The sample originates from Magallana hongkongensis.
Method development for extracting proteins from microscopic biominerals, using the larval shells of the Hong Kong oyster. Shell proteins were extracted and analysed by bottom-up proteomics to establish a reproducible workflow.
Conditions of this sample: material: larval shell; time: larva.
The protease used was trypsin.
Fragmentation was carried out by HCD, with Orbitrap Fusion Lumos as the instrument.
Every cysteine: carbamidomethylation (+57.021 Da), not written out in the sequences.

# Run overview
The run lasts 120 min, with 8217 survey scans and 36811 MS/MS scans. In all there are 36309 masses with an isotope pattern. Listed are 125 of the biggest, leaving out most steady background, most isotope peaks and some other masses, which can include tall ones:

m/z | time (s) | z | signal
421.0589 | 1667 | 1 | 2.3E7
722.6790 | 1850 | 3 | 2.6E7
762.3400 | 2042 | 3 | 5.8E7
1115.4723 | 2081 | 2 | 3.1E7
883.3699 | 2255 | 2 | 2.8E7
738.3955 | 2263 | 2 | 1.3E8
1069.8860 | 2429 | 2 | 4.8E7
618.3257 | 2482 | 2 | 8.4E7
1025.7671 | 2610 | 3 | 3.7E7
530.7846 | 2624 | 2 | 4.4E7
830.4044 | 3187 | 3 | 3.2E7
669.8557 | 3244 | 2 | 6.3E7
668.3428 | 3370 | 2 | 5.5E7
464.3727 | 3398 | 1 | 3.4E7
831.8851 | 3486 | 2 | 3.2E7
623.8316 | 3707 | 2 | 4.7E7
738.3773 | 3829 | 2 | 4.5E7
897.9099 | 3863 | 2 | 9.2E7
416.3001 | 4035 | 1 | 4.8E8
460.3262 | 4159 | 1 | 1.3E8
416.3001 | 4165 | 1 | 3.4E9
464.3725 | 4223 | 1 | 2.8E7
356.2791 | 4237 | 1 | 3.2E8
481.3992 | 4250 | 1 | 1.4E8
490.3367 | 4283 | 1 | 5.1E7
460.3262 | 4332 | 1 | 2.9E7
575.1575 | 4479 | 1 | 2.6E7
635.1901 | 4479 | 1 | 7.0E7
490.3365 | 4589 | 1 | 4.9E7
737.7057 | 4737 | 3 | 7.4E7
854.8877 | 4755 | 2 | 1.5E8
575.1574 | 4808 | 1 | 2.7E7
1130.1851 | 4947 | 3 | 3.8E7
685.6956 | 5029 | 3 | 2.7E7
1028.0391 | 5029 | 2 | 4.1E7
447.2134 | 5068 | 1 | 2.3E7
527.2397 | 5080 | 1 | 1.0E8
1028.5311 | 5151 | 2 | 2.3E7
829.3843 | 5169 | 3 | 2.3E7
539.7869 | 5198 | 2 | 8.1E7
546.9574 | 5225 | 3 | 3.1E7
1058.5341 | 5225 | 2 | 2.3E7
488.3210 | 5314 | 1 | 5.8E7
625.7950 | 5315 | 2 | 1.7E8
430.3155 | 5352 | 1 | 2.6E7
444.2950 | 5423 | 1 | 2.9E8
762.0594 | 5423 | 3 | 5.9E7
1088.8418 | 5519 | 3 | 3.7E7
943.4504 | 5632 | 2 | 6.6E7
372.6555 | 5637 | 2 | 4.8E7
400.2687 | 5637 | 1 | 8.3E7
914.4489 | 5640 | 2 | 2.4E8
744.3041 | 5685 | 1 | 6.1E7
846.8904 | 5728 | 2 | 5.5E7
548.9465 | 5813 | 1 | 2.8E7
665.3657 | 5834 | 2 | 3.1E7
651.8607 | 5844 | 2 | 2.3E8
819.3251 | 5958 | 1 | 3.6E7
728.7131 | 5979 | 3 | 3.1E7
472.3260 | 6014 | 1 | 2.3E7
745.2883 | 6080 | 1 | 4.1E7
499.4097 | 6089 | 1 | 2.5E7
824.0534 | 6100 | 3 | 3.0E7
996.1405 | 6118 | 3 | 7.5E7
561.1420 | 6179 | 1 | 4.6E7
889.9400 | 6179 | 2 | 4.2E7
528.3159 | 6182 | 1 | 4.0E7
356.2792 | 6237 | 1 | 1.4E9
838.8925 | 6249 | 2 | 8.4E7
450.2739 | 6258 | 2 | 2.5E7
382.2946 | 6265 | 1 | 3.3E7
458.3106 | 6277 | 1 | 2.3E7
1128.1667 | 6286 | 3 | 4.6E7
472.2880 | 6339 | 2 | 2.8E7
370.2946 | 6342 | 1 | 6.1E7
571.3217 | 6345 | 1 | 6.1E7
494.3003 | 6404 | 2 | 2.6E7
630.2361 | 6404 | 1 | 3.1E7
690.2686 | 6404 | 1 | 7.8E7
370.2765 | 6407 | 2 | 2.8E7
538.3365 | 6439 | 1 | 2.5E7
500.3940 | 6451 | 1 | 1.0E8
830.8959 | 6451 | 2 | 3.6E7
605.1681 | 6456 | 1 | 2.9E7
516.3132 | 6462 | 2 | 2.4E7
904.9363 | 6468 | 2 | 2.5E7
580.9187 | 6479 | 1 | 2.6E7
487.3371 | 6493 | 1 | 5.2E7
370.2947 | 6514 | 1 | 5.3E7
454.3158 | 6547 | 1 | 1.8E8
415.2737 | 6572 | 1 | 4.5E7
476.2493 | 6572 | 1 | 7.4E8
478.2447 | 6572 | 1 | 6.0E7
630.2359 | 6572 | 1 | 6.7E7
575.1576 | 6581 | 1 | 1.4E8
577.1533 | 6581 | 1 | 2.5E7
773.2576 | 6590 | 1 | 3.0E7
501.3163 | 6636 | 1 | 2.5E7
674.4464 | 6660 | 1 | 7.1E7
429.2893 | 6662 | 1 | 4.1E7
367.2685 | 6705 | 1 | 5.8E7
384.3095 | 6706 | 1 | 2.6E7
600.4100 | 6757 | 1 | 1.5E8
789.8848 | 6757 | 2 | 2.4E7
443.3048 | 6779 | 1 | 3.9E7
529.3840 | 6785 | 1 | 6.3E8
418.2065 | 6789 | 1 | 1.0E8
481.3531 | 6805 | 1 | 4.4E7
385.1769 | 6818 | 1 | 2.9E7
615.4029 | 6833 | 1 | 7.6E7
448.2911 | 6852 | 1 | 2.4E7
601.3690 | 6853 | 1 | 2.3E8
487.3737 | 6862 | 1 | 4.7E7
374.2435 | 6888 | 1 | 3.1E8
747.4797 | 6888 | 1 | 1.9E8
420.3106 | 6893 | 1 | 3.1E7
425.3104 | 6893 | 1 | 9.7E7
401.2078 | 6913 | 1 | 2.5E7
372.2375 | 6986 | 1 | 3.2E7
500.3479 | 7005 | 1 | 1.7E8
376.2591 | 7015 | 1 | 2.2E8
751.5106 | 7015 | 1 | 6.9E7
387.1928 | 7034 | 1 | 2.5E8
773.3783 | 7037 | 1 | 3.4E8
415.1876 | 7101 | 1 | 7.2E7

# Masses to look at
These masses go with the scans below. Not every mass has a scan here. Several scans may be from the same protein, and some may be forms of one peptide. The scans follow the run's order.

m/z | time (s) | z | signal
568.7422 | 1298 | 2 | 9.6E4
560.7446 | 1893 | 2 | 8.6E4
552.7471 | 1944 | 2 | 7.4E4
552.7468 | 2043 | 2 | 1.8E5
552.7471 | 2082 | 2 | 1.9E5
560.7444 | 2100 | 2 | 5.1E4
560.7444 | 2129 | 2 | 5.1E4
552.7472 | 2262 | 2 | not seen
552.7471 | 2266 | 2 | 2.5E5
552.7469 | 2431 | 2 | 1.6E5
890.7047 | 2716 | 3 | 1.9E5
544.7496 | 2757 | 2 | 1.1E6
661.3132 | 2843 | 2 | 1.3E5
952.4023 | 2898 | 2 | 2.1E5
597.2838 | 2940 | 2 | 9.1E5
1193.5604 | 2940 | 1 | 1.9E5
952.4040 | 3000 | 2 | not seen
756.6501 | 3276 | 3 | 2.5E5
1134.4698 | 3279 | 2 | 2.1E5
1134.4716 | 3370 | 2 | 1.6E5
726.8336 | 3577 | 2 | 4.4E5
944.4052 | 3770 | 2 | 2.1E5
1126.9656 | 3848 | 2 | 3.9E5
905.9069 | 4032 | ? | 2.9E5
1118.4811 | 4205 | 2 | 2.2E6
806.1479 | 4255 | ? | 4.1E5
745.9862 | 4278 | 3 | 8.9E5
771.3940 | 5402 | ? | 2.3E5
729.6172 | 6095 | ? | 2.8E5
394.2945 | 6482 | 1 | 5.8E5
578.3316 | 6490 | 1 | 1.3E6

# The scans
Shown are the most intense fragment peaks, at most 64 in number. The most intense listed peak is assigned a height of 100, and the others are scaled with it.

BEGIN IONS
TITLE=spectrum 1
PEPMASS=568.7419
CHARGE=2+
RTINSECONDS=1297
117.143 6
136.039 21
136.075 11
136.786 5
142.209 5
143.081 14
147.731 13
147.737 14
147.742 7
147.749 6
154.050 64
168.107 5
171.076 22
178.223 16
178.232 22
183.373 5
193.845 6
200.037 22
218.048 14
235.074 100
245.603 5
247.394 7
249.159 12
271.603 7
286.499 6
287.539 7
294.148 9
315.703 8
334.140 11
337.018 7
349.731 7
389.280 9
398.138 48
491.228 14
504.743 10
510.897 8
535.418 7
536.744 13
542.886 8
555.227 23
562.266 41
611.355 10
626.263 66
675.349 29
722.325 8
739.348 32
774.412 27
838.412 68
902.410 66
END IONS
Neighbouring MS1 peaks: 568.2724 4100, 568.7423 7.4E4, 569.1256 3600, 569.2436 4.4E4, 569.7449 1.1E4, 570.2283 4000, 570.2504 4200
Best hit: SM[Oxidation]YIANM[Dioxidation]MK
Confidence: about even, 45%
Other contenders: SM[Oxidation]YIANMM[Dioxidation]K (about even, 45%)
The doubt is over which residue is modified.
Peak labels (first sequence): 235.074 (b2) | 626.263 (y5) | 902.410 (y7) | 398.138 (b3) | 739.348 (y6) | 555.227 (y4) | 171.076 (b2-CH4SO) | 536.744 (precursor-CH4SO^2) | 334.140 (b3-CH4SO) | 136.075 (imm(Y)) | 722.325 (y6-NH3)

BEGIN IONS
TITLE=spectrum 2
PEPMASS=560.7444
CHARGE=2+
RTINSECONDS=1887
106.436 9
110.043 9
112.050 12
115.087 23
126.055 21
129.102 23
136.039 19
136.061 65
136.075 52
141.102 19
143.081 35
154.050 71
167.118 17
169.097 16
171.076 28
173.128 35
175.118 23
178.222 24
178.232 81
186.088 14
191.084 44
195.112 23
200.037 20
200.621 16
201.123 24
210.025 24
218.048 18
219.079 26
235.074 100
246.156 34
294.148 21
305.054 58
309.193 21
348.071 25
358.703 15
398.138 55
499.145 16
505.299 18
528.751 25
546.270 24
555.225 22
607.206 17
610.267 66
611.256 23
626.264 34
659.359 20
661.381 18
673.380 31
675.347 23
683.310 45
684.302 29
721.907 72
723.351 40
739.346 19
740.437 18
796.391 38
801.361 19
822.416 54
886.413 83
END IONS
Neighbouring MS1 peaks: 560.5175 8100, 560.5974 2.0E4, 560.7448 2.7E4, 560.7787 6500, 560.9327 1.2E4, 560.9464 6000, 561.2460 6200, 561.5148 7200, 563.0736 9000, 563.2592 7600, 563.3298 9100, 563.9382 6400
Best hit: SM[Oxidation]YIANMM[Oxidation]K
Confidence: highly likely, 90%
Other contenders: SM[Oxidation]YIANM[Oxidation]MK (less likely, 10%)
The doubt is over which residue is modified.
Peak labels (first sequence): 235.074 (b2) | 886.413 (y7) | 610.267 (y5) | 398.138 (b3) | 822.416 (y7-CH4SO) | 136.075 (imm(Y)) | 723.351 (y6) | 171.076 (b2-CH4SO) | 546.270 (y5-CH4SO) | 129.102 (y1-H2O) | 294.148 (y2)

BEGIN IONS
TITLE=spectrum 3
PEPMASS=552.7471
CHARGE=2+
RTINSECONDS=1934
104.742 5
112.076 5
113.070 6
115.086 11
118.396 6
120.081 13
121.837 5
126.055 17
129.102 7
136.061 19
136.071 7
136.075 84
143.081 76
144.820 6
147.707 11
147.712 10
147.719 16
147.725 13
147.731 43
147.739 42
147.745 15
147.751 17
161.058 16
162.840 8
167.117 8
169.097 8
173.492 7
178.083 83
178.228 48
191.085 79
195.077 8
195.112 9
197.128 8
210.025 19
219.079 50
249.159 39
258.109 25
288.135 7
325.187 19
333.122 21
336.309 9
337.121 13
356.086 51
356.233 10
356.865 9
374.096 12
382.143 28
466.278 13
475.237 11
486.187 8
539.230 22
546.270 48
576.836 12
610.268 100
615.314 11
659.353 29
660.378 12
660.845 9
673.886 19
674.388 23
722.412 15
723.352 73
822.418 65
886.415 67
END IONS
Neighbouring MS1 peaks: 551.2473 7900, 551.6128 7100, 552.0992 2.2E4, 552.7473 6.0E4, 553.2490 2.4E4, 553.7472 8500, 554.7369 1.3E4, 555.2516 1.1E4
Best hit: SMYIANM[Oxidation]MK
Confidence: about even, 50%
Other contenders: SMYIANMM[Oxidation]K (about even, 50%)
The doubt is over which residue is modified.
Peak labels (first sequence): 610.268 (y5) | 136.075 (imm(Y)) | 191.085 (a2) | 723.352 (y6) | 886.415 (y7) | 822.418 (y7-CH4SO) | 219.079 (b2) | 546.270 (y5-CH4SO) | 659.353 (y6-CH4SO) | 382.143 (b3) | 539.230 (y4) | 333.122 (int. ANM[Oxidation]) | 129.102 (y1-H2O)

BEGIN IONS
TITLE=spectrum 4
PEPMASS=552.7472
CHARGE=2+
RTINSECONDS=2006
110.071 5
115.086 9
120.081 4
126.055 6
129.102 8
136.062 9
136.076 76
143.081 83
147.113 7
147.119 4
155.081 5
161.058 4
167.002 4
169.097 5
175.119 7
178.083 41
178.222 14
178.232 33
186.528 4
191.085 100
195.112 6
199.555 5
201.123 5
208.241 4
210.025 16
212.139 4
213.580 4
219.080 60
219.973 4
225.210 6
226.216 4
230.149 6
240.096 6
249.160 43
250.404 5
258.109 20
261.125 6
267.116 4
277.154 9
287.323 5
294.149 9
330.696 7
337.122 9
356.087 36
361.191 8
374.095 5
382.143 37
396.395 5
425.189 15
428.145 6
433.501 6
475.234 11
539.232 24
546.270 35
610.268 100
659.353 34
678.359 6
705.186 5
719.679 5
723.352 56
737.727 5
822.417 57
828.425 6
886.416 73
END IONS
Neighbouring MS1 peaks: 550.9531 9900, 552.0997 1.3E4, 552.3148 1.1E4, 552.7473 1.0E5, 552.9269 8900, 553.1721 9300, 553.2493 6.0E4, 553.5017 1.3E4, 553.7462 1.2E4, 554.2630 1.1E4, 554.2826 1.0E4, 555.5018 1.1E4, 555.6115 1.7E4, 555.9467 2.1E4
Against scan 2, the neutral mass is about 15.99 Da lighter. The peaks in common include that scan's y2, y5, y6 and y7. Moved by the same mass: that scan's b2 to 219.080, b3 to 382.143.
Best hit: SMYIANMM[Oxidation]K
Confidence: highly likely, 90%
Other contenders: SMYIANM[Oxidation]MK (less likely, 10%)
The doubt is over which residue is modified.
Peak labels (first sequence): 610.268 (y5) | 191.085 (a2) | 136.076 (imm(Y)) | 886.416 (y7) | 219.080 (b2) | 822.417 (y7-CH4SO) | 723.352 (y6) | 249.160 (int. YI-CO) | 382.143 (b3) | 546.270 (y5-CH4SO) | 659.353 (y6-CH4SO) | 539.232 (y4) | 425.189 (y3) | 475.234 (y4-CH4SO) | 294.149 (y2) | 277.154 (int. YI) | 129.102 (y1-H2O) | 361.191 (y3-CH4SO) | 147.113 (y1) | 230.149 (y2-CH4SO)

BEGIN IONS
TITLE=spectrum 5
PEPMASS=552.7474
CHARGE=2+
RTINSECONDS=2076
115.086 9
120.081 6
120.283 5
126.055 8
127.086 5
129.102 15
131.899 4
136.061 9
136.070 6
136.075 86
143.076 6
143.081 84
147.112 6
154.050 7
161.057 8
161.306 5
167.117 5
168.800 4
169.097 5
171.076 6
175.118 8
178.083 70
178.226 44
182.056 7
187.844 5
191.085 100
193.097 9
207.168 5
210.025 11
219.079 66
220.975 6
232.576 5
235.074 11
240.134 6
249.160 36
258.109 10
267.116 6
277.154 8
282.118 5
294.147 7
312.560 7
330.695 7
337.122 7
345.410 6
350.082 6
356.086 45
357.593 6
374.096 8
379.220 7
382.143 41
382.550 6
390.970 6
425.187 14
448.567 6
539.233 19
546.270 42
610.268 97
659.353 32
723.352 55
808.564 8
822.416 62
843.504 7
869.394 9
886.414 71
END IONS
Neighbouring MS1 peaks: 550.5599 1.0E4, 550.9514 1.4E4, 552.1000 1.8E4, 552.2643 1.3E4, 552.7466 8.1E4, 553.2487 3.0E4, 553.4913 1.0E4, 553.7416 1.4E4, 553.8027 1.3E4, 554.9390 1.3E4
Same precursor as scan 4. Shared peaks include scan 4's b3, y1, y2, y3, y4, y5, y6 and y7.
Best hit: SMYIANMM[Oxidation]K
Confidence: highly likely, 90%
Other contenders: SMYIANM[Oxidation]MK (less likely, 10%)
The doubt is over which residue is modified.
Peak labels (first sequence): 191.085 (a2) | 610.268 (y5) | 136.075 (imm(Y)) | 886.414 (y7) | 219.079 (b2) | 822.416 (y7-CH4SO) | 723.352 (y6) | 546.270 (y5-CH4SO) | 382.143 (b3) | 249.160 (int. YI-CO) | 659.353 (y6-CH4SO) | 539.233 (y4) | 129.102 (y1-H2O) | 425.187 (y3) | 869.394 (y7-NH3) | 277.154 (int. YI) | 294.147 (y2) | 147.112 (y1)

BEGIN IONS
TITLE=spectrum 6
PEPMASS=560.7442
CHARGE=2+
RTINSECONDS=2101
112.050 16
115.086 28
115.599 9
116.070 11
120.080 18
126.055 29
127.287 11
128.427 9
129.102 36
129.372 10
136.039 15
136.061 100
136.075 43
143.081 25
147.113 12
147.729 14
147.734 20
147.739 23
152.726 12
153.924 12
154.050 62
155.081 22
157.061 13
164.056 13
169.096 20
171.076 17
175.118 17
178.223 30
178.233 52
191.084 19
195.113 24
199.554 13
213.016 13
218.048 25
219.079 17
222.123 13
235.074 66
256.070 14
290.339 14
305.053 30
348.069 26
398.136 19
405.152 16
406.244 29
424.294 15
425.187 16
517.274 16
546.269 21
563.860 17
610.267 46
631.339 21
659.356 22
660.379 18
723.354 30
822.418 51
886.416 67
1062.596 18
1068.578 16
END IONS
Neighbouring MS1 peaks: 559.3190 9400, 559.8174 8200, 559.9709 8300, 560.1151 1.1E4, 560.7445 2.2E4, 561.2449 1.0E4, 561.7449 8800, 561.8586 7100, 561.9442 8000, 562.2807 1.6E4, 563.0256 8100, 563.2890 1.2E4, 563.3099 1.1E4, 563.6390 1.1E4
Same precursor as scan 2, but 4 min later. Recurring here: scan 2's b2, b3, y5, y6 and y7.
Best hit: SM[Oxidation]YIANMM[Oxidation]K
Confidence: about even, 60%
Other contenders: SM[Oxidation]YIANM[Oxidation]MK (less likely, 35%)
The doubt is over which residue is modified.
Peak labels (first sequence): 886.416 (y7) | 235.074 (b2) | 822.418 (y7-CH4SO) | 610.267 (y5) | 136.075 (imm(Y)) | 129.102 (y1-H2O) | 723.354 (y6) | 659.356 (y6-CH4SO) | 546.269 (y5-CH4SO) | 398.136 (b3) | 171.076 (b2-CH4SO) | 425.187 (y3) | 147.113 (y1)

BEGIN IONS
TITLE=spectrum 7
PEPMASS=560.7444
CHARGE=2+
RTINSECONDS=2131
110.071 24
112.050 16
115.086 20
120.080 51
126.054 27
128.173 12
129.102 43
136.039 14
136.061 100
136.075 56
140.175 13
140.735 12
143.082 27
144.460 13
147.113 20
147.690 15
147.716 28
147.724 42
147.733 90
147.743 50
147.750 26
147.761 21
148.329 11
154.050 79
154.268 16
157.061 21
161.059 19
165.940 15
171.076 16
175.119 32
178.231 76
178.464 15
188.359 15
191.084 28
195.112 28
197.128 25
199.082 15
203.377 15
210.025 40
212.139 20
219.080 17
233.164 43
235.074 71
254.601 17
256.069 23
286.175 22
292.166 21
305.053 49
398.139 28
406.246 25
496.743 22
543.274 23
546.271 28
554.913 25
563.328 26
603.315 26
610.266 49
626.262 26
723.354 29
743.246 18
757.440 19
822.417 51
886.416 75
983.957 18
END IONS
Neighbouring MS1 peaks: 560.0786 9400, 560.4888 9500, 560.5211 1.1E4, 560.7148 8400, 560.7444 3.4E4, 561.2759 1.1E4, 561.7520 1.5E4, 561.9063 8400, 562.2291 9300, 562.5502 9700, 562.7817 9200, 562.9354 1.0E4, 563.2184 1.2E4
The same precursor as scan 2, but 4 min later. A modification may sit on another residue here, which would move the fragments between the two sites. The peaks in common include scan 2's b2, b3, y5, y6 and y7.
Best hit: SM[Oxidation]YIANM[Oxidation]MK
Confidence: about even, 50%
Other contenders: SM[Oxidation]YIANMM[Oxidation]K (about even, 45%)
The doubt is over which residue is modified.
Peak labels (first sequence): 886.416 (y7) | 235.074 (b2) | 136.075 (imm(Y)) | 822.417 (y7-CH4SO) | 610.266 (y5) | 129.102 (y1-H2O) | 723.354 (y6) | 398.139 (b3) | 546.271 (y5-CH4SO) | 147.113 (y1) | 171.076 (b2-CH4SO)

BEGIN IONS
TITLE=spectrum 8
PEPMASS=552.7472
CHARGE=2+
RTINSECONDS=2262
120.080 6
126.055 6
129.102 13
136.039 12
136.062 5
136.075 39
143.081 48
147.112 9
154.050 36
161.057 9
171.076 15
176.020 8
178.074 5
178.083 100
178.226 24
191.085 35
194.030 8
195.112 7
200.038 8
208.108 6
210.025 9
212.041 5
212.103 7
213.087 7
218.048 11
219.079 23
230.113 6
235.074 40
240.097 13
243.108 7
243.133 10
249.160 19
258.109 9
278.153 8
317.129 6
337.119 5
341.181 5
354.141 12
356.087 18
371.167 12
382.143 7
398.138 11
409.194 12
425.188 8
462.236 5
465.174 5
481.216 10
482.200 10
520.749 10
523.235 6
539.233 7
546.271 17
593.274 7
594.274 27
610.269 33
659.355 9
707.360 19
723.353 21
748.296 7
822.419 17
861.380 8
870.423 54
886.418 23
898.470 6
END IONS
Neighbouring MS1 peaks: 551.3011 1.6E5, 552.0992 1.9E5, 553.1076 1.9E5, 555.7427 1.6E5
Relative to scan 2, the neutral mass is about 15.99 Da lighter. The peaks in common include that scan's b2 and b3. Moved by the same mass: that scan's y2 to 278.153, y5 to 594.274, y6 to 707.360, y7 to 870.423.
Best hit: SM[Oxidation]YIANMMK
Confidence: highly likely, 85%
Other contenders: SMYIANM[Oxidation]MK (less likely, 15%)
The doubt is over which residue is modified.
Peak labels (first sequence): 870.423 (y7) | 235.074 (b2) | 136.075 (imm(Y)) | 594.274 (y5) | 707.360 (y6) | 171.076 (b2-CH4SO) | 129.102 (y1-H2O) | 409.194 (y3) | 398.138 (b3) | 520.749 (precursor-CH4SO^2) | 147.112 (y1) | 278.153 (y2) | 317.129 (int. ANM) | 523.235 (y4) | 462.236 (int. YIAN)

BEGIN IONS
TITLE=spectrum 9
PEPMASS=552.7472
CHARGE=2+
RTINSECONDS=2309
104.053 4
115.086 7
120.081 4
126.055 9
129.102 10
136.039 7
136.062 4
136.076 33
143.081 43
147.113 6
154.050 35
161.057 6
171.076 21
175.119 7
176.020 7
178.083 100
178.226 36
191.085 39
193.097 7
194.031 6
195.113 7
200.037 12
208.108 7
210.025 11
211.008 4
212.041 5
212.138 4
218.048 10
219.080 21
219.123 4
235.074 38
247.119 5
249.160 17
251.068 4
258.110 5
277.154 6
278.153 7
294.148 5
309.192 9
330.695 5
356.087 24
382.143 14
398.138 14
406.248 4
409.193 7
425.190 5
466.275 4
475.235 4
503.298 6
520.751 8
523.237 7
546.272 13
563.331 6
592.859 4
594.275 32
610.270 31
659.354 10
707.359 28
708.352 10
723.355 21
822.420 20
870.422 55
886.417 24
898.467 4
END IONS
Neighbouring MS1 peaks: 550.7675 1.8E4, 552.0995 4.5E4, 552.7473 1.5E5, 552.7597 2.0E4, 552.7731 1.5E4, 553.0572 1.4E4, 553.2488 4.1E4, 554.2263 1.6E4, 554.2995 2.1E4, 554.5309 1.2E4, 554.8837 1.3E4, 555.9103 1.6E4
The same precursor as scan 8. Shared peaks include that scan's b3, y1, y2, y3, y4, y5, y6 and y7.
Best hit: SM[Oxidation]YIANMMK
Confidence: almost certain, 98%
Peak labels: 870.422 (y7) | 235.074 (b2) | 136.076 (imm(Y)) | 594.275 (y5) | 707.359 (y6) | 171.076 (b2-CH4SO) | 398.138 (b3) | 129.102 (y1-H2O) | 520.751 (precursor-CH4SO^2) | 278.153 (y2) | 409.193 (y3) | 523.237 (y4) | 147.113 (y1) | 104.053 (imm(M))

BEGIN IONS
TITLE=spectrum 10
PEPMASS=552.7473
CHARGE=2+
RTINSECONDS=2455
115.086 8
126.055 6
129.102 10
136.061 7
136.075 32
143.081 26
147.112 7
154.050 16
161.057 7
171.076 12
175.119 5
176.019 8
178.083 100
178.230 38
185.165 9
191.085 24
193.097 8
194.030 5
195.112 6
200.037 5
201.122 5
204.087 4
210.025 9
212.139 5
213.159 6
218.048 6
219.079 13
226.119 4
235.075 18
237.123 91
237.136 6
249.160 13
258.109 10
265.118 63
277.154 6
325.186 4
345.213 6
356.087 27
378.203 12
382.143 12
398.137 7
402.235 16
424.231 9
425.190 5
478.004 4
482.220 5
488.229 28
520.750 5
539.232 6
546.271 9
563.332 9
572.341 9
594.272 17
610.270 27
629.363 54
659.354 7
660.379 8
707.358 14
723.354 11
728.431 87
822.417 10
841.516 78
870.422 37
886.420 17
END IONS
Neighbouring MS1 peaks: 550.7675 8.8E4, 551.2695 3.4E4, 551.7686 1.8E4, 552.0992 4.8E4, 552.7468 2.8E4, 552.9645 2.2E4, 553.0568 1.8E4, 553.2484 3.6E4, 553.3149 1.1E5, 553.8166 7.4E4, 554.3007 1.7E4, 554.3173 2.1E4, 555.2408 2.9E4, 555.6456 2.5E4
Best hit: SMYIANMM[Oxidation]K
Confidence: about even, 45%
Other contenders: SMYIANM[Oxidation]MK (about even, 40%)
The doubt is over which residue is modified.
Peak labels (first sequence): 136.075 (imm(Y)) | 610.270 (y5) | 191.085 (a2) | 886.420 (y7) | 219.079 (b2) | 382.143 (b3) | 723.354 (y6) | 822.417 (y7-CH4SO) | 129.102 (y1-H2O) | 546.271 (y5-CH4SO) | 147.112 (y1) | 659.354 (y6-CH4SO) | 539.232 (y4) | 520.750 (precursor-CH4SO^2) | 425.190 (y3)

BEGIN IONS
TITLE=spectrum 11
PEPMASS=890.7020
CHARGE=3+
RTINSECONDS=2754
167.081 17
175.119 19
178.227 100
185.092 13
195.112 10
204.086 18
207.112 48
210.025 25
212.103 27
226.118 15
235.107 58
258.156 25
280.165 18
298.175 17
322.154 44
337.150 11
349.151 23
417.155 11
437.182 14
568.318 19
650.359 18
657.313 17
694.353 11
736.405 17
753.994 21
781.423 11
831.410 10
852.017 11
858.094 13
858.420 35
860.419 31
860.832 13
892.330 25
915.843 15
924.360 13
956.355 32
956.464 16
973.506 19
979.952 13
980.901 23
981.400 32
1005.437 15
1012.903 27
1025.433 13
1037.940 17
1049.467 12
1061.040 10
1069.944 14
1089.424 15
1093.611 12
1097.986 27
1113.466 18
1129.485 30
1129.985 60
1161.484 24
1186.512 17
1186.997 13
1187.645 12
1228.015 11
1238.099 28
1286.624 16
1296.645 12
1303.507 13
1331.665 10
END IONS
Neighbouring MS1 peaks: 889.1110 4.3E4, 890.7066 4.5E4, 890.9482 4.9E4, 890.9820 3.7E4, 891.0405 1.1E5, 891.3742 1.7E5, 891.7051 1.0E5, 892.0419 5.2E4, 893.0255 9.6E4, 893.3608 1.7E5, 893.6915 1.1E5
Best hit: YANPSLLQCQQMM[Oxidation]GCCFKDM[Oxidation]R
Confidence: about even, 45%
Other contenders: YANPSLLQCQQM[Oxidation]MGCCFKDM[Oxidation]R (about even, 40%)
The doubt is over which residue is modified.
Peak labels (first sequence): 1129.985 (y18-CH4SO^2 isotope) | 235.107 (b2) | 207.112 (a2) | 322.154 (y2) | 956.355 (y14^2) | 981.400 (y15-CH4SO^2 isotope) | 1129.485 (y18-CH4SO^2) | 1012.903 (y15^2) | 258.156 (y2-CH4SO) | 892.330 (y13^2) | 1161.484 (y18^2) | 349.151 (b3) | 980.901 (y15-CH4SO^2) | 175.119 (y1) | 280.165 (int. PSL-H2O) | 298.175 (int. PSL) | 1089.424 (y8) | 437.182 (y3) | 924.360 (y14-CH4SO^2) | 1025.433 (y8-CH4SO) | 1303.507 (y10-CH4SO) | 417.155 (int. QCQ)

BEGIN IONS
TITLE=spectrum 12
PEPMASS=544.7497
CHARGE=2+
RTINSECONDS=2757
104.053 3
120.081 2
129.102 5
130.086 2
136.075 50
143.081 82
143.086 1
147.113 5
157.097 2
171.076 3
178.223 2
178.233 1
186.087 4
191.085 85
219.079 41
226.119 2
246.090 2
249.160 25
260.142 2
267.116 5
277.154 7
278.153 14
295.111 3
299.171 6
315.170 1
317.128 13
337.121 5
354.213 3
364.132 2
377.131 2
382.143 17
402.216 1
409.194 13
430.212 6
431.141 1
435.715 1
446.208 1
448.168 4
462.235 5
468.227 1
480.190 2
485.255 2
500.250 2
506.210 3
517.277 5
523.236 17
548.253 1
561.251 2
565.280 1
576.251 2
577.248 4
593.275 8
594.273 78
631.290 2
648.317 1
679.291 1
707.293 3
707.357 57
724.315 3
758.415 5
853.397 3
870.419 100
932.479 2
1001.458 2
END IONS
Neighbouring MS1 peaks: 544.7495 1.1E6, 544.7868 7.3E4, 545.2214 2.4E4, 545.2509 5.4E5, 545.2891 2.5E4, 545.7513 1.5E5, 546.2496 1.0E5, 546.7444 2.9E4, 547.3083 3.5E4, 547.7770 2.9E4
Relative to scan 4, the neutral mass is about 16.00 Da lighter. The peaks in common include scan 4's b2, b3 and y1. Moved by the same mass: that scan's y2 to 278.153, y3 to 409.194, y4 to 523.236, y5 to 594.273, y6 to 707.357.
Best hit: SMYIANMMK
Confidence: almost certain, 99%
Peak labels: 870.419 (y7) | 191.085 (a2) | 594.273 (y5) | 707.357 (y6) | 136.075 (imm(Y)) | 219.079 (b2) | 249.160 (int. YI-CO) | 382.143 (b3) | 523.236 (y4) | 278.153 (y2) | 317.128 (int. ANM) | 409.194 (y3) | 277.154 (int. YI) | 299.171 (int. IAN) | 430.212 (int. IANM) | 147.113 (y1) | 462.235 (int. YIAN) | 267.116 (int. MY-CO) | 129.102 (y1-H2O) | 186.087 (int. AN) | 577.248 (y5-NH3) | 448.168 (int. ANMM) | 506.210 (y4-NH3) | 853.397 (y7-NH3) | 104.053 (imm(M)) | 295.111 (int. MY) | 130.086 (y1-NH3) | 246.090 (int. NM) | 260.142 (y2-H2O) | 364.132 (b3-H2O) | 377.131 (int. NMM) | 1001.458 (y8) | 435.715 (y7^2) | 548.253 (b5-H2O)

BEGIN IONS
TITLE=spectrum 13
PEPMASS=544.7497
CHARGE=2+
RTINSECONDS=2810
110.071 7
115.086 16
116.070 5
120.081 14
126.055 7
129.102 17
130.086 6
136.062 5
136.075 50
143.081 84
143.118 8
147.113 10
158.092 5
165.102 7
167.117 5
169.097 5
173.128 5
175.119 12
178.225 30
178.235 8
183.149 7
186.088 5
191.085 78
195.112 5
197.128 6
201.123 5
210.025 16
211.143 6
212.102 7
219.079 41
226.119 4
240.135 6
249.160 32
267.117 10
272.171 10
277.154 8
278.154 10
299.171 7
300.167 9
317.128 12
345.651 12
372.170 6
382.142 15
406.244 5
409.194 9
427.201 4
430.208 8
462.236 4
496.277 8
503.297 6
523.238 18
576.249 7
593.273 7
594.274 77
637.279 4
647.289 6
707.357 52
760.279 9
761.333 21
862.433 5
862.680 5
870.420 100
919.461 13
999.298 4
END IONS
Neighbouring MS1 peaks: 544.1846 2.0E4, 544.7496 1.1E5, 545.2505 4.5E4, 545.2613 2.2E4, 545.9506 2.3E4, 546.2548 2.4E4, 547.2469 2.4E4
The same precursor as scan 12. Recurring here: scan 12's b3, y1, y2, y3, y4, y5, y6 and y7.
Best hit: SMYIANMMK
Confidence: almost certain, 99%
Peak labels: 870.420 (y7) | 191.085 (a2) | 594.274 (y5) | 707.357 (y6) | 136.075 (imm(Y)) | 219.079 (b2) | 249.160 (int. YI-CO) | 523.238 (y4) | 129.102 (y1-H2O) | 382.142 (b3) | 317.128 (int. ANM) | 147.113 (y1) | 278.154 (y2) | 409.194 (y3) | 277.154 (int. YI) | 430.208 (int. IANM) | 299.171 (int. IAN) | 130.086 (y1-NH3) | 186.088 (int. AN) | 158.092 (int. AN-CO) | 462.236 (int. YIAN) | 427.201 (y7-NH3^2)

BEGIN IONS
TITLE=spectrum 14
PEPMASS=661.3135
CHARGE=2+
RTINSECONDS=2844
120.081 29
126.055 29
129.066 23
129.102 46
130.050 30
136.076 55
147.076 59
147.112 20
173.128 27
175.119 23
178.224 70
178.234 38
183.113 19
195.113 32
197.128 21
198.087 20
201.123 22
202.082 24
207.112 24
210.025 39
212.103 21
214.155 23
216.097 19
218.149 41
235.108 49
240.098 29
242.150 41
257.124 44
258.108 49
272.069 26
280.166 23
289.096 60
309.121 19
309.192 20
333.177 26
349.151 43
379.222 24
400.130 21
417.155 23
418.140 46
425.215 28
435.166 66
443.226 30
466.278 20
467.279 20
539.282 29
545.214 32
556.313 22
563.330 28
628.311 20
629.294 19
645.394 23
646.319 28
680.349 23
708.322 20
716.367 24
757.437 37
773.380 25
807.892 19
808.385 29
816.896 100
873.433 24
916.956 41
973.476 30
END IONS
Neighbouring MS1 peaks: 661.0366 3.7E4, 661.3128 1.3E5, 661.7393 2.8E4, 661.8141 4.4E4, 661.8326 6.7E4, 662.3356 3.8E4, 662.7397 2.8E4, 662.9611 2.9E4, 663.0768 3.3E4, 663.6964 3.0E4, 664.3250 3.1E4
Best hit: YANPSLLQCQQ
Confidence: almost certain, 99%
Peak labels: 435.166 (y3) | 147.076 (y1) | 136.076 (imm(Y)) | 235.108 (b2) | 258.108 (y2-NH3) | 418.140 (y3-NH3) | 257.124 (y2-H2O) | 349.151 (b3) | 545.214 (y4-H2O) | 130.050 (y1-NH3) | 973.476 (y8) | 646.319 (b6) | 207.112 (a2) | 129.066 (y1-H2O) | 417.155 (y3-H2O) | 628.311 (b6-H2O) | 629.294 (b6-NH3)

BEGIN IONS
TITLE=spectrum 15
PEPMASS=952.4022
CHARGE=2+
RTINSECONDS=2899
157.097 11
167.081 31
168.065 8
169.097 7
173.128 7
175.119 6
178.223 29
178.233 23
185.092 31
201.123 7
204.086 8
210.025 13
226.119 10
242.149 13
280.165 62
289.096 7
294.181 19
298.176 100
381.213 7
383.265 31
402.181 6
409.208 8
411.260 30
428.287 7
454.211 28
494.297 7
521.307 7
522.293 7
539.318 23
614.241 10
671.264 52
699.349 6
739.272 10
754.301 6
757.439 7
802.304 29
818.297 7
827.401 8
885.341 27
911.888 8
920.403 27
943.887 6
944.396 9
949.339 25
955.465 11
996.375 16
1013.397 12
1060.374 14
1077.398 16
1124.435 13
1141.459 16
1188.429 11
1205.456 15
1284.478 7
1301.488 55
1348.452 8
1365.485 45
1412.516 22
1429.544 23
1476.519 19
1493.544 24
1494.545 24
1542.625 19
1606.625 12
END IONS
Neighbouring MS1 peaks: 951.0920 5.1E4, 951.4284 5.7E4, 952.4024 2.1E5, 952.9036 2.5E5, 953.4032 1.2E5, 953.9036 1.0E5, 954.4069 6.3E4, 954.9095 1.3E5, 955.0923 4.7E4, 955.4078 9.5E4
Best hit: PSLLQCQQM[Oxidation]MGCCFK
Confidence: about even, 50%
Other contenders: PSLLQCQQMM[Oxidation]GCCFK (about even, 50%)
The doubt is over which residue is modified.
Peak labels (first sequence): 298.176 (b3) | 280.165 (b3-H2O) | 1301.488 (y10-CH4SO) | 671.264 (y5) | 1365.485 (y10) | 185.092 (b2) | 167.081 (b2-H2O) | 383.265 (a4) | 411.260 (b4) | 802.304 (y6) | 454.211 (y3) | 885.341 (y7-CH4SO) | 920.403 (precursor-CH4SO^2) | 949.339 (y7) | 1494.545 (y11 isotope) | 1493.544 (y11) | 1429.544 (y11-CH4SO) | 539.318 (b5) | 1542.625 (y12-CH4SO) | 294.181 (y2) | 1476.519 (y11-NH3) | 1077.398 (y8) | 1141.459 (y9-CH4SO) | 1205.456 (y9) | 1060.374 (y8-NH3) | 242.149 (int. LQ) | 1013.397 (y8-CH4SO) | 1606.625 (y12) | 1188.429 (y9-NH3) | 955.465 (b8) | 157.097 (a2) | 614.241 (y4) | 944.396 (precursor-NH3^2 isotope) | 827.401 (b7) | 1348.452 (y10-NH3) | 522.293 (b5-NH3) | 201.123 (int. SL) | 289.096 (int. QC) | 521.307 (b5-H2O) | 173.128 (int. SL-CO) | 402.181 (int. LQC) | 699.349 (b6) | 943.887 (precursor-NH3^2)

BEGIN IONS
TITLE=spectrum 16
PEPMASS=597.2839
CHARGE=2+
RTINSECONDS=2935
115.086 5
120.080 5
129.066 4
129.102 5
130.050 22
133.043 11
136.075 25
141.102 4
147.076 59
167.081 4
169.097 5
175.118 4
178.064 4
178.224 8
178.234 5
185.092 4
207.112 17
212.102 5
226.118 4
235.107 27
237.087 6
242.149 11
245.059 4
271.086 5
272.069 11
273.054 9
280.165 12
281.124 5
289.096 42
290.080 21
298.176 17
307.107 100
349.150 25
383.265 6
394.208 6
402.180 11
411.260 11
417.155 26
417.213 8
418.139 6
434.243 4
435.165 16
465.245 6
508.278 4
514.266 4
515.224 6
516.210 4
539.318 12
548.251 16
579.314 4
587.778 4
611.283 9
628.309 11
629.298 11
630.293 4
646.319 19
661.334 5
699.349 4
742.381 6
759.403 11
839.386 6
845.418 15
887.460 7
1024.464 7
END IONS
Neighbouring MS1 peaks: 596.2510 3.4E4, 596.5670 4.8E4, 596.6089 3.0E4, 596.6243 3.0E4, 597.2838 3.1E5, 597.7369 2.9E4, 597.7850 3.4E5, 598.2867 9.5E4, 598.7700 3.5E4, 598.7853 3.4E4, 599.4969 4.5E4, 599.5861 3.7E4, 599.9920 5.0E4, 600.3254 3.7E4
Compared with scan 14, this peptide measures about 128.06 Da lighter. The peaks in common include that scan's b2, b3, b6 and y1. Shifted by that mass: scan 14's y3 to 307.107 (y2 here), y8 to 845.418 (y7 here).
Best hit: YANPSLLQCQ
Confidence: almost certain, 99%
Peak labels: 307.107 (y2) | 147.076 (y1) | 289.096 (y2-H2O) | 235.107 (b2) | 417.155 (y3-H2O) | 136.075 (imm(Y)) | 349.150 (b3) | 130.050 (y1-NH3) | 290.080 (y2-NH3) | 646.319 (b6) | 207.112 (a2) | 298.176 (int. PSL) | 435.165 (y3) | 548.251 (y4) | 845.418 (y7) | 539.318 (int. PSLLQ) | 280.165 (int. PSL-H2O) | 411.260 (int. PSLL) | 628.309 (b6-H2O) | 242.149 (int. LQ) | 629.298 (b6-NH3) | 759.403 (b7) | 133.043 (imm(C(cam))) | 402.180 (int. LQC) | 887.460 (b8) | 418.139 (y3-NH3) | 515.224 (b5-H2O) | 742.381 (b7-NH3) | 212.102 (int. NP) | 661.334 (y5) | 185.092 (int. PS) | 699.349 (int. PSLLQC) | 129.066 (y1-H2O) | 516.210 (b5-NH3) | 167.081 (int. PS-H2O)

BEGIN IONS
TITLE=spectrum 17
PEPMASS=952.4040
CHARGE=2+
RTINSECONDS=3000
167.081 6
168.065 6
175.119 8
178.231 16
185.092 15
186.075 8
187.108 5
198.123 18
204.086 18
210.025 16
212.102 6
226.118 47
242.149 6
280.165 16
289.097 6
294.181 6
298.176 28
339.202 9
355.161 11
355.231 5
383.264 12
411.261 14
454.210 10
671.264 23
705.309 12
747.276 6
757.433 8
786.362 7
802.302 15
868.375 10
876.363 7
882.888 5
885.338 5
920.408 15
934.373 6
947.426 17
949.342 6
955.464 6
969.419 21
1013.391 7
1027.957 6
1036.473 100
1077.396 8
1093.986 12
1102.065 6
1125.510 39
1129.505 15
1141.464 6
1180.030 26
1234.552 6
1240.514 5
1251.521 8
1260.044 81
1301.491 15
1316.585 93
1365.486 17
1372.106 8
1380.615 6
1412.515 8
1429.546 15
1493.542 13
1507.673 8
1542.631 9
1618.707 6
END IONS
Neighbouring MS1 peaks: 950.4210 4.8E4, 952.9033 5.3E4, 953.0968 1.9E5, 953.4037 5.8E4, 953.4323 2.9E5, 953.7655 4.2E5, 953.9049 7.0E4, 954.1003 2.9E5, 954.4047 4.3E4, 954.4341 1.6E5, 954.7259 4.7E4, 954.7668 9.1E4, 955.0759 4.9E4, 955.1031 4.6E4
Best hit: PSLLQCQQM[Oxidation]MGCCFK
Confidence: highly likely, 95%
Peak labels: 298.176 (b3) | 671.264 (y5) | 1365.486 (y10) | 280.165 (b3-H2O) | 920.408 (precursor-CH4SO^2) | 185.092 (b2) | 802.302 (y6) | 1429.546 (y11-CH4SO) | 1301.491 (y10-CH4SO) | 411.261 (b4) | 1493.542 (y11) | 383.264 (a4) | 454.210 (y3) | 1542.631 (y12-CH4SO) | 1077.396 (y8) | 294.181 (y2) | 167.081 (b2-H2O) | 955.464 (b8) | 747.276 (y11^2) | 1141.464 (y9-CH4SO) | 949.342 (y7) | 885.338 (y7-CH4SO)

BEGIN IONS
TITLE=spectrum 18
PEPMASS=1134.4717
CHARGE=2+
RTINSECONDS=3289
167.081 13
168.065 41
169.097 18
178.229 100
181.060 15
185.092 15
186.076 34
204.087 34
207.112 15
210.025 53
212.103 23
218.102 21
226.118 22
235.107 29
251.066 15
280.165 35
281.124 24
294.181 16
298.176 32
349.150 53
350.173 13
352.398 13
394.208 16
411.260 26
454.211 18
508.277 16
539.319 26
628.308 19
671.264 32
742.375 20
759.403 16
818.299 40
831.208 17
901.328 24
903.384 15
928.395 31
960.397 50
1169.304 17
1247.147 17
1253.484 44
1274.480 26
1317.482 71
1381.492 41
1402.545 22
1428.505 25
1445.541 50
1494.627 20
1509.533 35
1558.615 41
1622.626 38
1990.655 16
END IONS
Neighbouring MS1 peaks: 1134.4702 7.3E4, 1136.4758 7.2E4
Against scan 17, the neutral mass is about 364.14 Da heavier. Shared peaks include that scan's y2, y3 and y5.
Best hit: YANPSLLQCQQM[Oxidation]M[Oxidation]GCCFK
Confidence: almost certain, 99%
Peak labels: 1317.482 (y10-CH4SO) | 349.150 (b3) | 960.397 (y15^2) | 1445.541 (y11-CH4SO) | 1558.615 (y12-CH4SO) | 1381.492 (y10) | 818.299 (y6) | 1622.626 (y12) | 1509.533 (y11) | 280.165 (int. PSL-H2O) | 671.264 (y5) | 298.176 (int. PSL) | 928.395 (y15-CH4SO^2) | 235.107 (b2) | 411.260 (int. PSLL) | 539.319 (int. PSLLQ) | 742.375 (b7-NH3) | 628.308 (b6-H2O) | 454.211 (y3) | 294.181 (y2) | 759.403 (b7) | 207.112 (a2)

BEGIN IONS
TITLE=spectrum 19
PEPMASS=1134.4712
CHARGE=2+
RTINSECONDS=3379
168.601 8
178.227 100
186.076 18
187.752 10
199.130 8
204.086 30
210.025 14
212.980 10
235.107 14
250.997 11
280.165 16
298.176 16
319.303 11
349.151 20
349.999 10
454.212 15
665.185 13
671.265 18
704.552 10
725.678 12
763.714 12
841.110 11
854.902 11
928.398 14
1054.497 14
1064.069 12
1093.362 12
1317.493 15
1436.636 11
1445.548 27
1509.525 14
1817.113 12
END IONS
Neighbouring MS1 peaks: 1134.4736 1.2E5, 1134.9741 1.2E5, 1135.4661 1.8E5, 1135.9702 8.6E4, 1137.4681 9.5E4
The same precursor as scan 18. Recurring here: scan 18's b2, b3, y3 and y5.
Best hit: YANPSLLQCQQM[Oxidation]M[Oxidation]GCCFK
Confidence: highly likely, 90%
Peak labels: 1445.548 (y11-CH4SO) | 349.151 (b3) | 671.265 (y5) | 454.212 (y3) | 1317.493 (y10-CH4SO) | 235.107 (b2)

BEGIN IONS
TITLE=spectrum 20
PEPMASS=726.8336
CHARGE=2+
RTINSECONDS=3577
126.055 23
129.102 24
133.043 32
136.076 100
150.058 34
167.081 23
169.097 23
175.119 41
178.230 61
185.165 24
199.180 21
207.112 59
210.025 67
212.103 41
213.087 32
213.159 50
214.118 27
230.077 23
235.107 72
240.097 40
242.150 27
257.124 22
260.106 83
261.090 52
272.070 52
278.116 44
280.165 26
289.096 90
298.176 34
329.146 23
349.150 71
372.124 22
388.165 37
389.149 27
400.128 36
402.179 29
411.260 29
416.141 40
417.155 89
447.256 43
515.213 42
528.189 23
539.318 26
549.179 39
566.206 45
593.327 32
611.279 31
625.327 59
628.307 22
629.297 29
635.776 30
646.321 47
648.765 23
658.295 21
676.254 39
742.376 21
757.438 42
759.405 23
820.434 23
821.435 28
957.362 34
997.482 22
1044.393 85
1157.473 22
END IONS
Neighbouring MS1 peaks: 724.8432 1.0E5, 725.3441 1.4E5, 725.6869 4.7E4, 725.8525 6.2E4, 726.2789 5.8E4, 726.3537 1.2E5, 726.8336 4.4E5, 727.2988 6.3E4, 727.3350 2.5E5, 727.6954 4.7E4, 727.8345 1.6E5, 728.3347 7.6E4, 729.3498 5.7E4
Against scan 14, this peptide measures about 131.04 Da heavier. The peaks in common include that scan's b2, b3 and b6. Moved by the same mass: that scan's y1 to 278.116 (y2 here), y3 to 566.206 (y4 here).
Best hit: YANPSLLQCQQM
Confidence: almost certain, 99%
Peak labels: 136.076 (imm(Y)) | 417.155 (int. QCQ) | 260.106 (y2-H2O) | 235.107 (b2) | 349.150 (b3) | 207.112 (a2) | 261.090 (y2-NH3) | 646.321 (b6) | 566.206 (y4) | 278.116 (y2) | 549.179 (y4-NH3) | 388.165 (y3-H2O) | 298.176 (int. PSL) | 150.058 (y1) | 133.043 (imm(C(cam))) | 411.260 (int. PSLL) | 629.297 (b6-NH3) | 402.179 (int. LQC) | 389.149 (y3-NH3) | 280.165 (int. PSL-H2O) | 539.318 (int. PSLLQ) | 759.405 (b7) | 628.307 (b6-H2O) | 742.376 (b7-NH3)

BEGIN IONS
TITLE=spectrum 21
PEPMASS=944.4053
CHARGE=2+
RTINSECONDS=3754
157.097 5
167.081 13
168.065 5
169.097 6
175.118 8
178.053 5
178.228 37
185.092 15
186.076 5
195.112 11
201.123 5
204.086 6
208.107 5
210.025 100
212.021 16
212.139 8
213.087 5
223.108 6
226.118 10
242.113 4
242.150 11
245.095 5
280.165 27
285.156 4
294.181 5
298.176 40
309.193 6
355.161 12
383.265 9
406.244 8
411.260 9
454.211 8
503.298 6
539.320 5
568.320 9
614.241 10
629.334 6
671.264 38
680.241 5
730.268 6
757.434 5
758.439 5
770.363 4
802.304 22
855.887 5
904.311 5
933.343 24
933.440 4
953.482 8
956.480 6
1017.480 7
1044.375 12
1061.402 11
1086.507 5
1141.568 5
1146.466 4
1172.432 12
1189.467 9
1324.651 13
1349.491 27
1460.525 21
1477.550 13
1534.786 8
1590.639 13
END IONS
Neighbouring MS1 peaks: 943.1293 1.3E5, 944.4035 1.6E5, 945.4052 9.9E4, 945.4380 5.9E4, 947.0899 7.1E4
Against scan 17, the neutral mass is about 16.00 Da lighter. Shared peaks include scan 17's b2, b3, b4, y2, y3, y5 and y6. Moved by the same mass: that scan's y7 to 933.343, y8 to 1061.402, y10 to 1349.491, y11 to 1477.550.
Best hit: PSLLQCQQMMGCCFK
Confidence: almost certain, 99%
Peak labels: 298.176 (b3) | 671.264 (y5) | 280.165 (b3-H2O) | 1349.491 (y10) | 933.343 (y7) | 802.304 (y6) | 1460.525 (y11-NH3) | 185.092 (b2) | 167.081 (b2-H2O) | 1590.639 (y12) | 1477.550 (y11) | 1044.375 (y8-NH3) | 1172.432 (y9-NH3) | 1061.402 (y8) | 242.150 (int. LQ) | 614.241 (y4) | 1189.467 (y9) | 383.265 (a4) | 411.260 (b4) | 454.211 (y3) | 294.181 (y2) | 201.123 (int. SL) | 157.097 (a2) | 1086.507 (b9) | 539.320 (b5)

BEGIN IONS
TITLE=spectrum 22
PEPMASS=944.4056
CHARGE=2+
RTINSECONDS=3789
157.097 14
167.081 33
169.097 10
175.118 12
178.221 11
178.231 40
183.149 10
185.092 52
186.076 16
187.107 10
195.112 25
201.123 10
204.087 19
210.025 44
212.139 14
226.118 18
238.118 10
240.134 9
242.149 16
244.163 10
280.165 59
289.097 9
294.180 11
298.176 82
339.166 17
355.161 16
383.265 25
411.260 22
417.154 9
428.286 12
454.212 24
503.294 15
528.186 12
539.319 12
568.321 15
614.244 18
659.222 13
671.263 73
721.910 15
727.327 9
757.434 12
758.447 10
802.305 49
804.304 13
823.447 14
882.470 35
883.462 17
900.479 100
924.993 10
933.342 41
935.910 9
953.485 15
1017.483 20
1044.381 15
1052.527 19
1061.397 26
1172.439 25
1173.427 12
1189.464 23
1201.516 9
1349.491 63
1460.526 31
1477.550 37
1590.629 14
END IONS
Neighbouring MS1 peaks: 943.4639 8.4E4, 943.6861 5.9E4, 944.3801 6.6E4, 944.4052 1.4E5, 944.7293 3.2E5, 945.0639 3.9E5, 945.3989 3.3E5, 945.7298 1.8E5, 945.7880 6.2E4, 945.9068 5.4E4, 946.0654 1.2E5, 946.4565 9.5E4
The same precursor as scan 21. Recurring here: that scan's y5, y6, y7, y8, y9, y10, y11 and y12.
Best hit: PSLLQCQQMMGCCFK
Confidence: almost certain, 99%
Peak labels: 298.176 (b3) | 671.263 (y5) | 1349.491 (y10) | 280.165 (b3-H2O) | 185.092 (b2) | 802.305 (y6) | 933.342 (y7) | 1477.550 (y11) | 167.081 (b2-H2O) | 1460.526 (y11-NH3) | 1061.397 (y8) | 1172.439 (y9-NH3) | 383.265 (a4) | 454.212 (y3) | 1189.464 (y9) | 411.260 (b4) | 614.244 (y4) | 242.149 (int. LQ) | 1044.381 (y8-NH3) | 1590.629 (y12) | 157.097 (a2) | 539.319 (b5) | 294.180 (y2) | 201.123 (int. SL) | 289.097 (int. QC) | 417.154 (int. QCQ)

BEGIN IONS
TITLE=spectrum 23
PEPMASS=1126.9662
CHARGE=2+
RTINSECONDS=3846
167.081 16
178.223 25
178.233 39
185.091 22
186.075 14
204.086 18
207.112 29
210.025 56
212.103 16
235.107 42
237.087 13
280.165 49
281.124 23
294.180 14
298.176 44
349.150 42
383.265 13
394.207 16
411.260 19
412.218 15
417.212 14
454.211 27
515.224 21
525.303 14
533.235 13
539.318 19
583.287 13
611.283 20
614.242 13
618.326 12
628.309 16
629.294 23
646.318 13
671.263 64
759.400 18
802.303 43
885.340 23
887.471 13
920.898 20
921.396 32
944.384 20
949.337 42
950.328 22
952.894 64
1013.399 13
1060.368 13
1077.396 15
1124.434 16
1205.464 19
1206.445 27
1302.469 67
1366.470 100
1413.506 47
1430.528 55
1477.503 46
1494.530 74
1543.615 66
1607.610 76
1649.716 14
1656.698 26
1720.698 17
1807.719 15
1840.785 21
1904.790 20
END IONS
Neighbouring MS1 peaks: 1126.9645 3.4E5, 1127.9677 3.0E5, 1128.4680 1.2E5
Relative to scan 19, this peptide measures about 15.01 Da lighter. Recurring here: that scan's b2, b3, y3 and y5.
Best hit: YANPSLLQCQ[Deamidated]QM[Oxidation]MGCCFK
Confidence: highly likely, 95%
Peak labels: 1366.470 (y10) | 1607.610 (y12) | 1494.530 (y11) | 1302.469 (y10-CH4SO) | 1543.615 (y12-CH4SO) | 952.894 (y15^2) | 671.263 (y5) | 1430.528 (y11-CH4SO) | 280.165 (int. PSL-H2O) | 1477.503 (y11-NH3) | 298.176 (int. PSL) | 802.303 (y6) | 349.150 (b3) | 235.107 (b2) | 949.337 (y7) | 921.396 (y15-CH4SO^2 isotope) | 207.112 (a2) | 1206.445 (y9) | 454.211 (y3) | 1656.698 (y13-CH4SO) | 885.340 (y7-CH4SO) | 629.294 (b6-NH3) | 185.091 (int. PS) | 1840.785 (y15-CH4SO) | 515.224 (b5-H2O) | 1904.790 (y15) | 920.898 (y15-CH4SO^2) | 944.384 (y15-NH3^2) | 411.260 (int. PSLL) | 539.318 (int. PSLLQ) | 759.400 (b7) | 1720.698 (y13) | 212.103 (int. NP) | 628.309 (b6-H2O) | 167.081 (int. PS-H2O) | 1807.719 (y14) | 412.218 (int. NPSL) | 1077.396 (y8) | 294.180 (y2) | 1060.368 (y8-NH3) | 1013.399 (y8-CH4SO) | 614.242 (y4) | 646.318 (b6) | 533.235 (b5) | 618.326 (a6)

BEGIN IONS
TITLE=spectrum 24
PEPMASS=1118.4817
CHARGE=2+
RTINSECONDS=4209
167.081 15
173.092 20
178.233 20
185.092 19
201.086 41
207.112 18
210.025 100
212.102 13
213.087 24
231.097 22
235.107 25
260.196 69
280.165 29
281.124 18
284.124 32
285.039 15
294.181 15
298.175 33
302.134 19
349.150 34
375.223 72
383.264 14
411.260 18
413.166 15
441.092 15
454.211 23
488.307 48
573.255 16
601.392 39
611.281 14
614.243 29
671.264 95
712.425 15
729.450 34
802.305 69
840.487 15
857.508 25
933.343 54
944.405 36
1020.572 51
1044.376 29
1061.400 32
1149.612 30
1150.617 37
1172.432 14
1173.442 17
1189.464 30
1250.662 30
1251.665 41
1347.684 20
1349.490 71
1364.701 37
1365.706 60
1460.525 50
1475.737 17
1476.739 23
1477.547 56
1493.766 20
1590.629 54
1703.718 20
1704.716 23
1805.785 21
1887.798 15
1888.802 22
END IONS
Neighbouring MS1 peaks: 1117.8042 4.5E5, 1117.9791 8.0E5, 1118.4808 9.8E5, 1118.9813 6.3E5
Compared with scan 19, this peptide measures about 31.98 Da lighter. The peaks in common include that scan's b2, b3, y3 and y5.
Best hit: YANPSLLQCQQMMGCCFK
Confidence: highly likely, 90%
Peak labels: 671.264 (y5) | 1349.490 (y10) | 802.305 (y6) | 1477.547 (y11) | 933.343 (y7) | 1590.629 (y12) | 1460.525 (y11-NH3) | 944.405 (y15^2) | 349.150 (b3) | 298.175 (int. PSL) | 1061.400 (y8) | 1189.464 (y9) | 280.165 (int. PSL-H2O) | 1044.376 (y8-NH3) | 614.243 (y4) | 235.107 (b2) | 1704.716 (y13 isotope) | 454.211 (y3) | 1888.802 (y15 isotope) | 1703.718 (y13) | 411.260 (int. PSLL) | 207.112 (a2) | 1173.442 (y9-NH3 isotope) | 1887.798 (y15) | 294.181 (y2) | 1172.432 (y9-NH3)

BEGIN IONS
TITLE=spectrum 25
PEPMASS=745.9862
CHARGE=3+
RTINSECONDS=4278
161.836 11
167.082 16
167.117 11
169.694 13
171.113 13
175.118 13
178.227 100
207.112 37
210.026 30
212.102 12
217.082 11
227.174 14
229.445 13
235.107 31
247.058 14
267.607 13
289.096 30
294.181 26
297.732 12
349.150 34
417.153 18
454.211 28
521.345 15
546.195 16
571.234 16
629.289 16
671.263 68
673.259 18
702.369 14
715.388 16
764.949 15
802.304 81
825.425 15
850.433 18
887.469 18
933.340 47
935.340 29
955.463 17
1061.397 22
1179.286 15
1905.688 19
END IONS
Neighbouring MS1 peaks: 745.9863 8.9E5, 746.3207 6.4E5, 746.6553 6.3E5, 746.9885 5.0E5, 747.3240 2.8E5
The same neutral mass as scan 24, in a different charge state. The peaks in common include that scan's b2, b3, y2, y3, y5, y6, y7 and y8.
Best hit: YANPSLLQCQQMMGCCFK
Confidence: almost certain, 99%
Peak labels: 802.304 (y6) | 671.263 (y5) | 933.340 (y7) | 207.112 (a2) | 349.150 (b3) | 235.107 (b2) | 289.096 (int. QC) | 454.211 (y3) | 294.181 (y2) | 1061.397 (y8) | 887.469 (b8) | 417.153 (int. QCQ) | 629.289 (b6-NH3) | 227.174 (int. LL) | 212.102 (int. NP)

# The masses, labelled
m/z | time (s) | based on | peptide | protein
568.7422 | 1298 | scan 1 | SM[Oxidation]YIANM[Dioxidation]MK (site uncertain) | Clip domain-containing protein (A0A8W8L2E2)
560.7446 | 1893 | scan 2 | SM[Oxidation]YIANMM[Oxidation]K (site uncertain) | Clip domain-containing protein (A0A8W8L2E2)
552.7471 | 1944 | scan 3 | SMYIANM[Oxidation]MK (site uncertain) | Clip domain-containing protein (A0A8W8L2E2)
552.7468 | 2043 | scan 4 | SMYIANMM[Oxidation]K (site uncertain) | Clip domain-containing protein (A0A8W8L2E2)
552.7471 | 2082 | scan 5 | SMYIANMM[Oxidation]K (site uncertain) | Clip domain-containing protein (A0A8W8L2E2)
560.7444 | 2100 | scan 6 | SM[Oxidation]YIANMM[Oxidation]K (site uncertain) | Clip domain-containing protein (A0A8W8L2E2)
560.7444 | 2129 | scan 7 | SM[Oxidation]YIANM[Oxidation]MK (site uncertain) | Clip domain-containing protein (A0A8W8L2E2)
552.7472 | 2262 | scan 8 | SM[Oxidation]YIANMMK (site uncertain) | Clip domain-containing protein (A0A8W8L2E2)
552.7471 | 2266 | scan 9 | SM[Oxidation]YIANMMK | Clip domain-containing protein (A0A8W8L2E2)
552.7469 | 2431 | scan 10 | SMYIANMM[Oxidation]K (site uncertain) | Clip domain-containing protein (A0A8W8L2E2)
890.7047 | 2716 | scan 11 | YANPSLLQCQQMM[Oxidation]GCCFKDM[Oxidation]R (site uncertain) | Clip domain-containing protein (A0A8W8L2E2)
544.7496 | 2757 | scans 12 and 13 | SMYIANMMK | Clip domain-containing protein (A0A8W8L2E2)
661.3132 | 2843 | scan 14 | YANPSLLQCQQ | Clip domain-containing protein (A0A8W8L2E2)
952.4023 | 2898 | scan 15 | PSLLQCQQM[Oxidation]MGCCFK (site uncertain) | Clip domain-containing protein (A0A8W8L2E2)
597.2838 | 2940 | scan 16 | YANPSLLQCQ | Clip domain-containing protein (A0A8W8L2E2)
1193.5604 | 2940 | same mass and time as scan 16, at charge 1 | YANPSLLQCQ | Clip domain-containing protein (A0A8W8L2E2)
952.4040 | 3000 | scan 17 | PSLLQCQQM[Oxidation]MGCCFK | Clip domain-containing protein (A0A8W8L2E2)
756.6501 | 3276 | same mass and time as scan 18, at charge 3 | YANPSLLQCQQM[Oxidation]M[Oxidation]GCCFK | Clip domain-containing protein (A0A8W8L2E2)
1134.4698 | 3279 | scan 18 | YANPSLLQCQQM[Oxidation]M[Oxidation]GCCFK | Clip domain-containing protein (A0A8W8L2E2)
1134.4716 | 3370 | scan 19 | YANPSLLQCQQM[Oxidation]M[Oxidation]GCCFK | Clip domain-containing protein (A0A8W8L2E2)
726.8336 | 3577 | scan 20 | YANPSLLQCQQM | Clip domain-containing protein (A0A8W8L2E2)
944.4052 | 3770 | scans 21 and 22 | PSLLQCQQMMGCCFK | Clip domain-containing protein (A0A8W8L2E2)
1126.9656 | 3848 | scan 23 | YANPSLLQCQ[Deamidated]QM[Oxidation]MGCCFK | Clip domain-containing protein (A0A8W8L2E2)
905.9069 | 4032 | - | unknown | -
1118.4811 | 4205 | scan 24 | YANPSLLQCQQMMGCCFK | Clip domain-containing protein (A0A8W8L2E2)
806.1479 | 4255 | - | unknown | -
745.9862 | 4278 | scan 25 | YANPSLLQCQQMMGCCFK | Clip domain-containing protein (A0A8W8L2E2)
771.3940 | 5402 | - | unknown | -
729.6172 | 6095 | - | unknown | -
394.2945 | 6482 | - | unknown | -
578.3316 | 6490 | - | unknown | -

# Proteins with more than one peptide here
- Scans 1, 2, 3, 4, 5, 6, 7, 8, 9, 10, 11, 12, 13, 14, 15, 16, 17, 18, 19, 20, 21, 22, 23, 24 and 25: 7 peptides of Clip domain-containing protein (A0A8W8L2E2, Magallana gigas). These scans cover residues 135-164 of its 166 residues.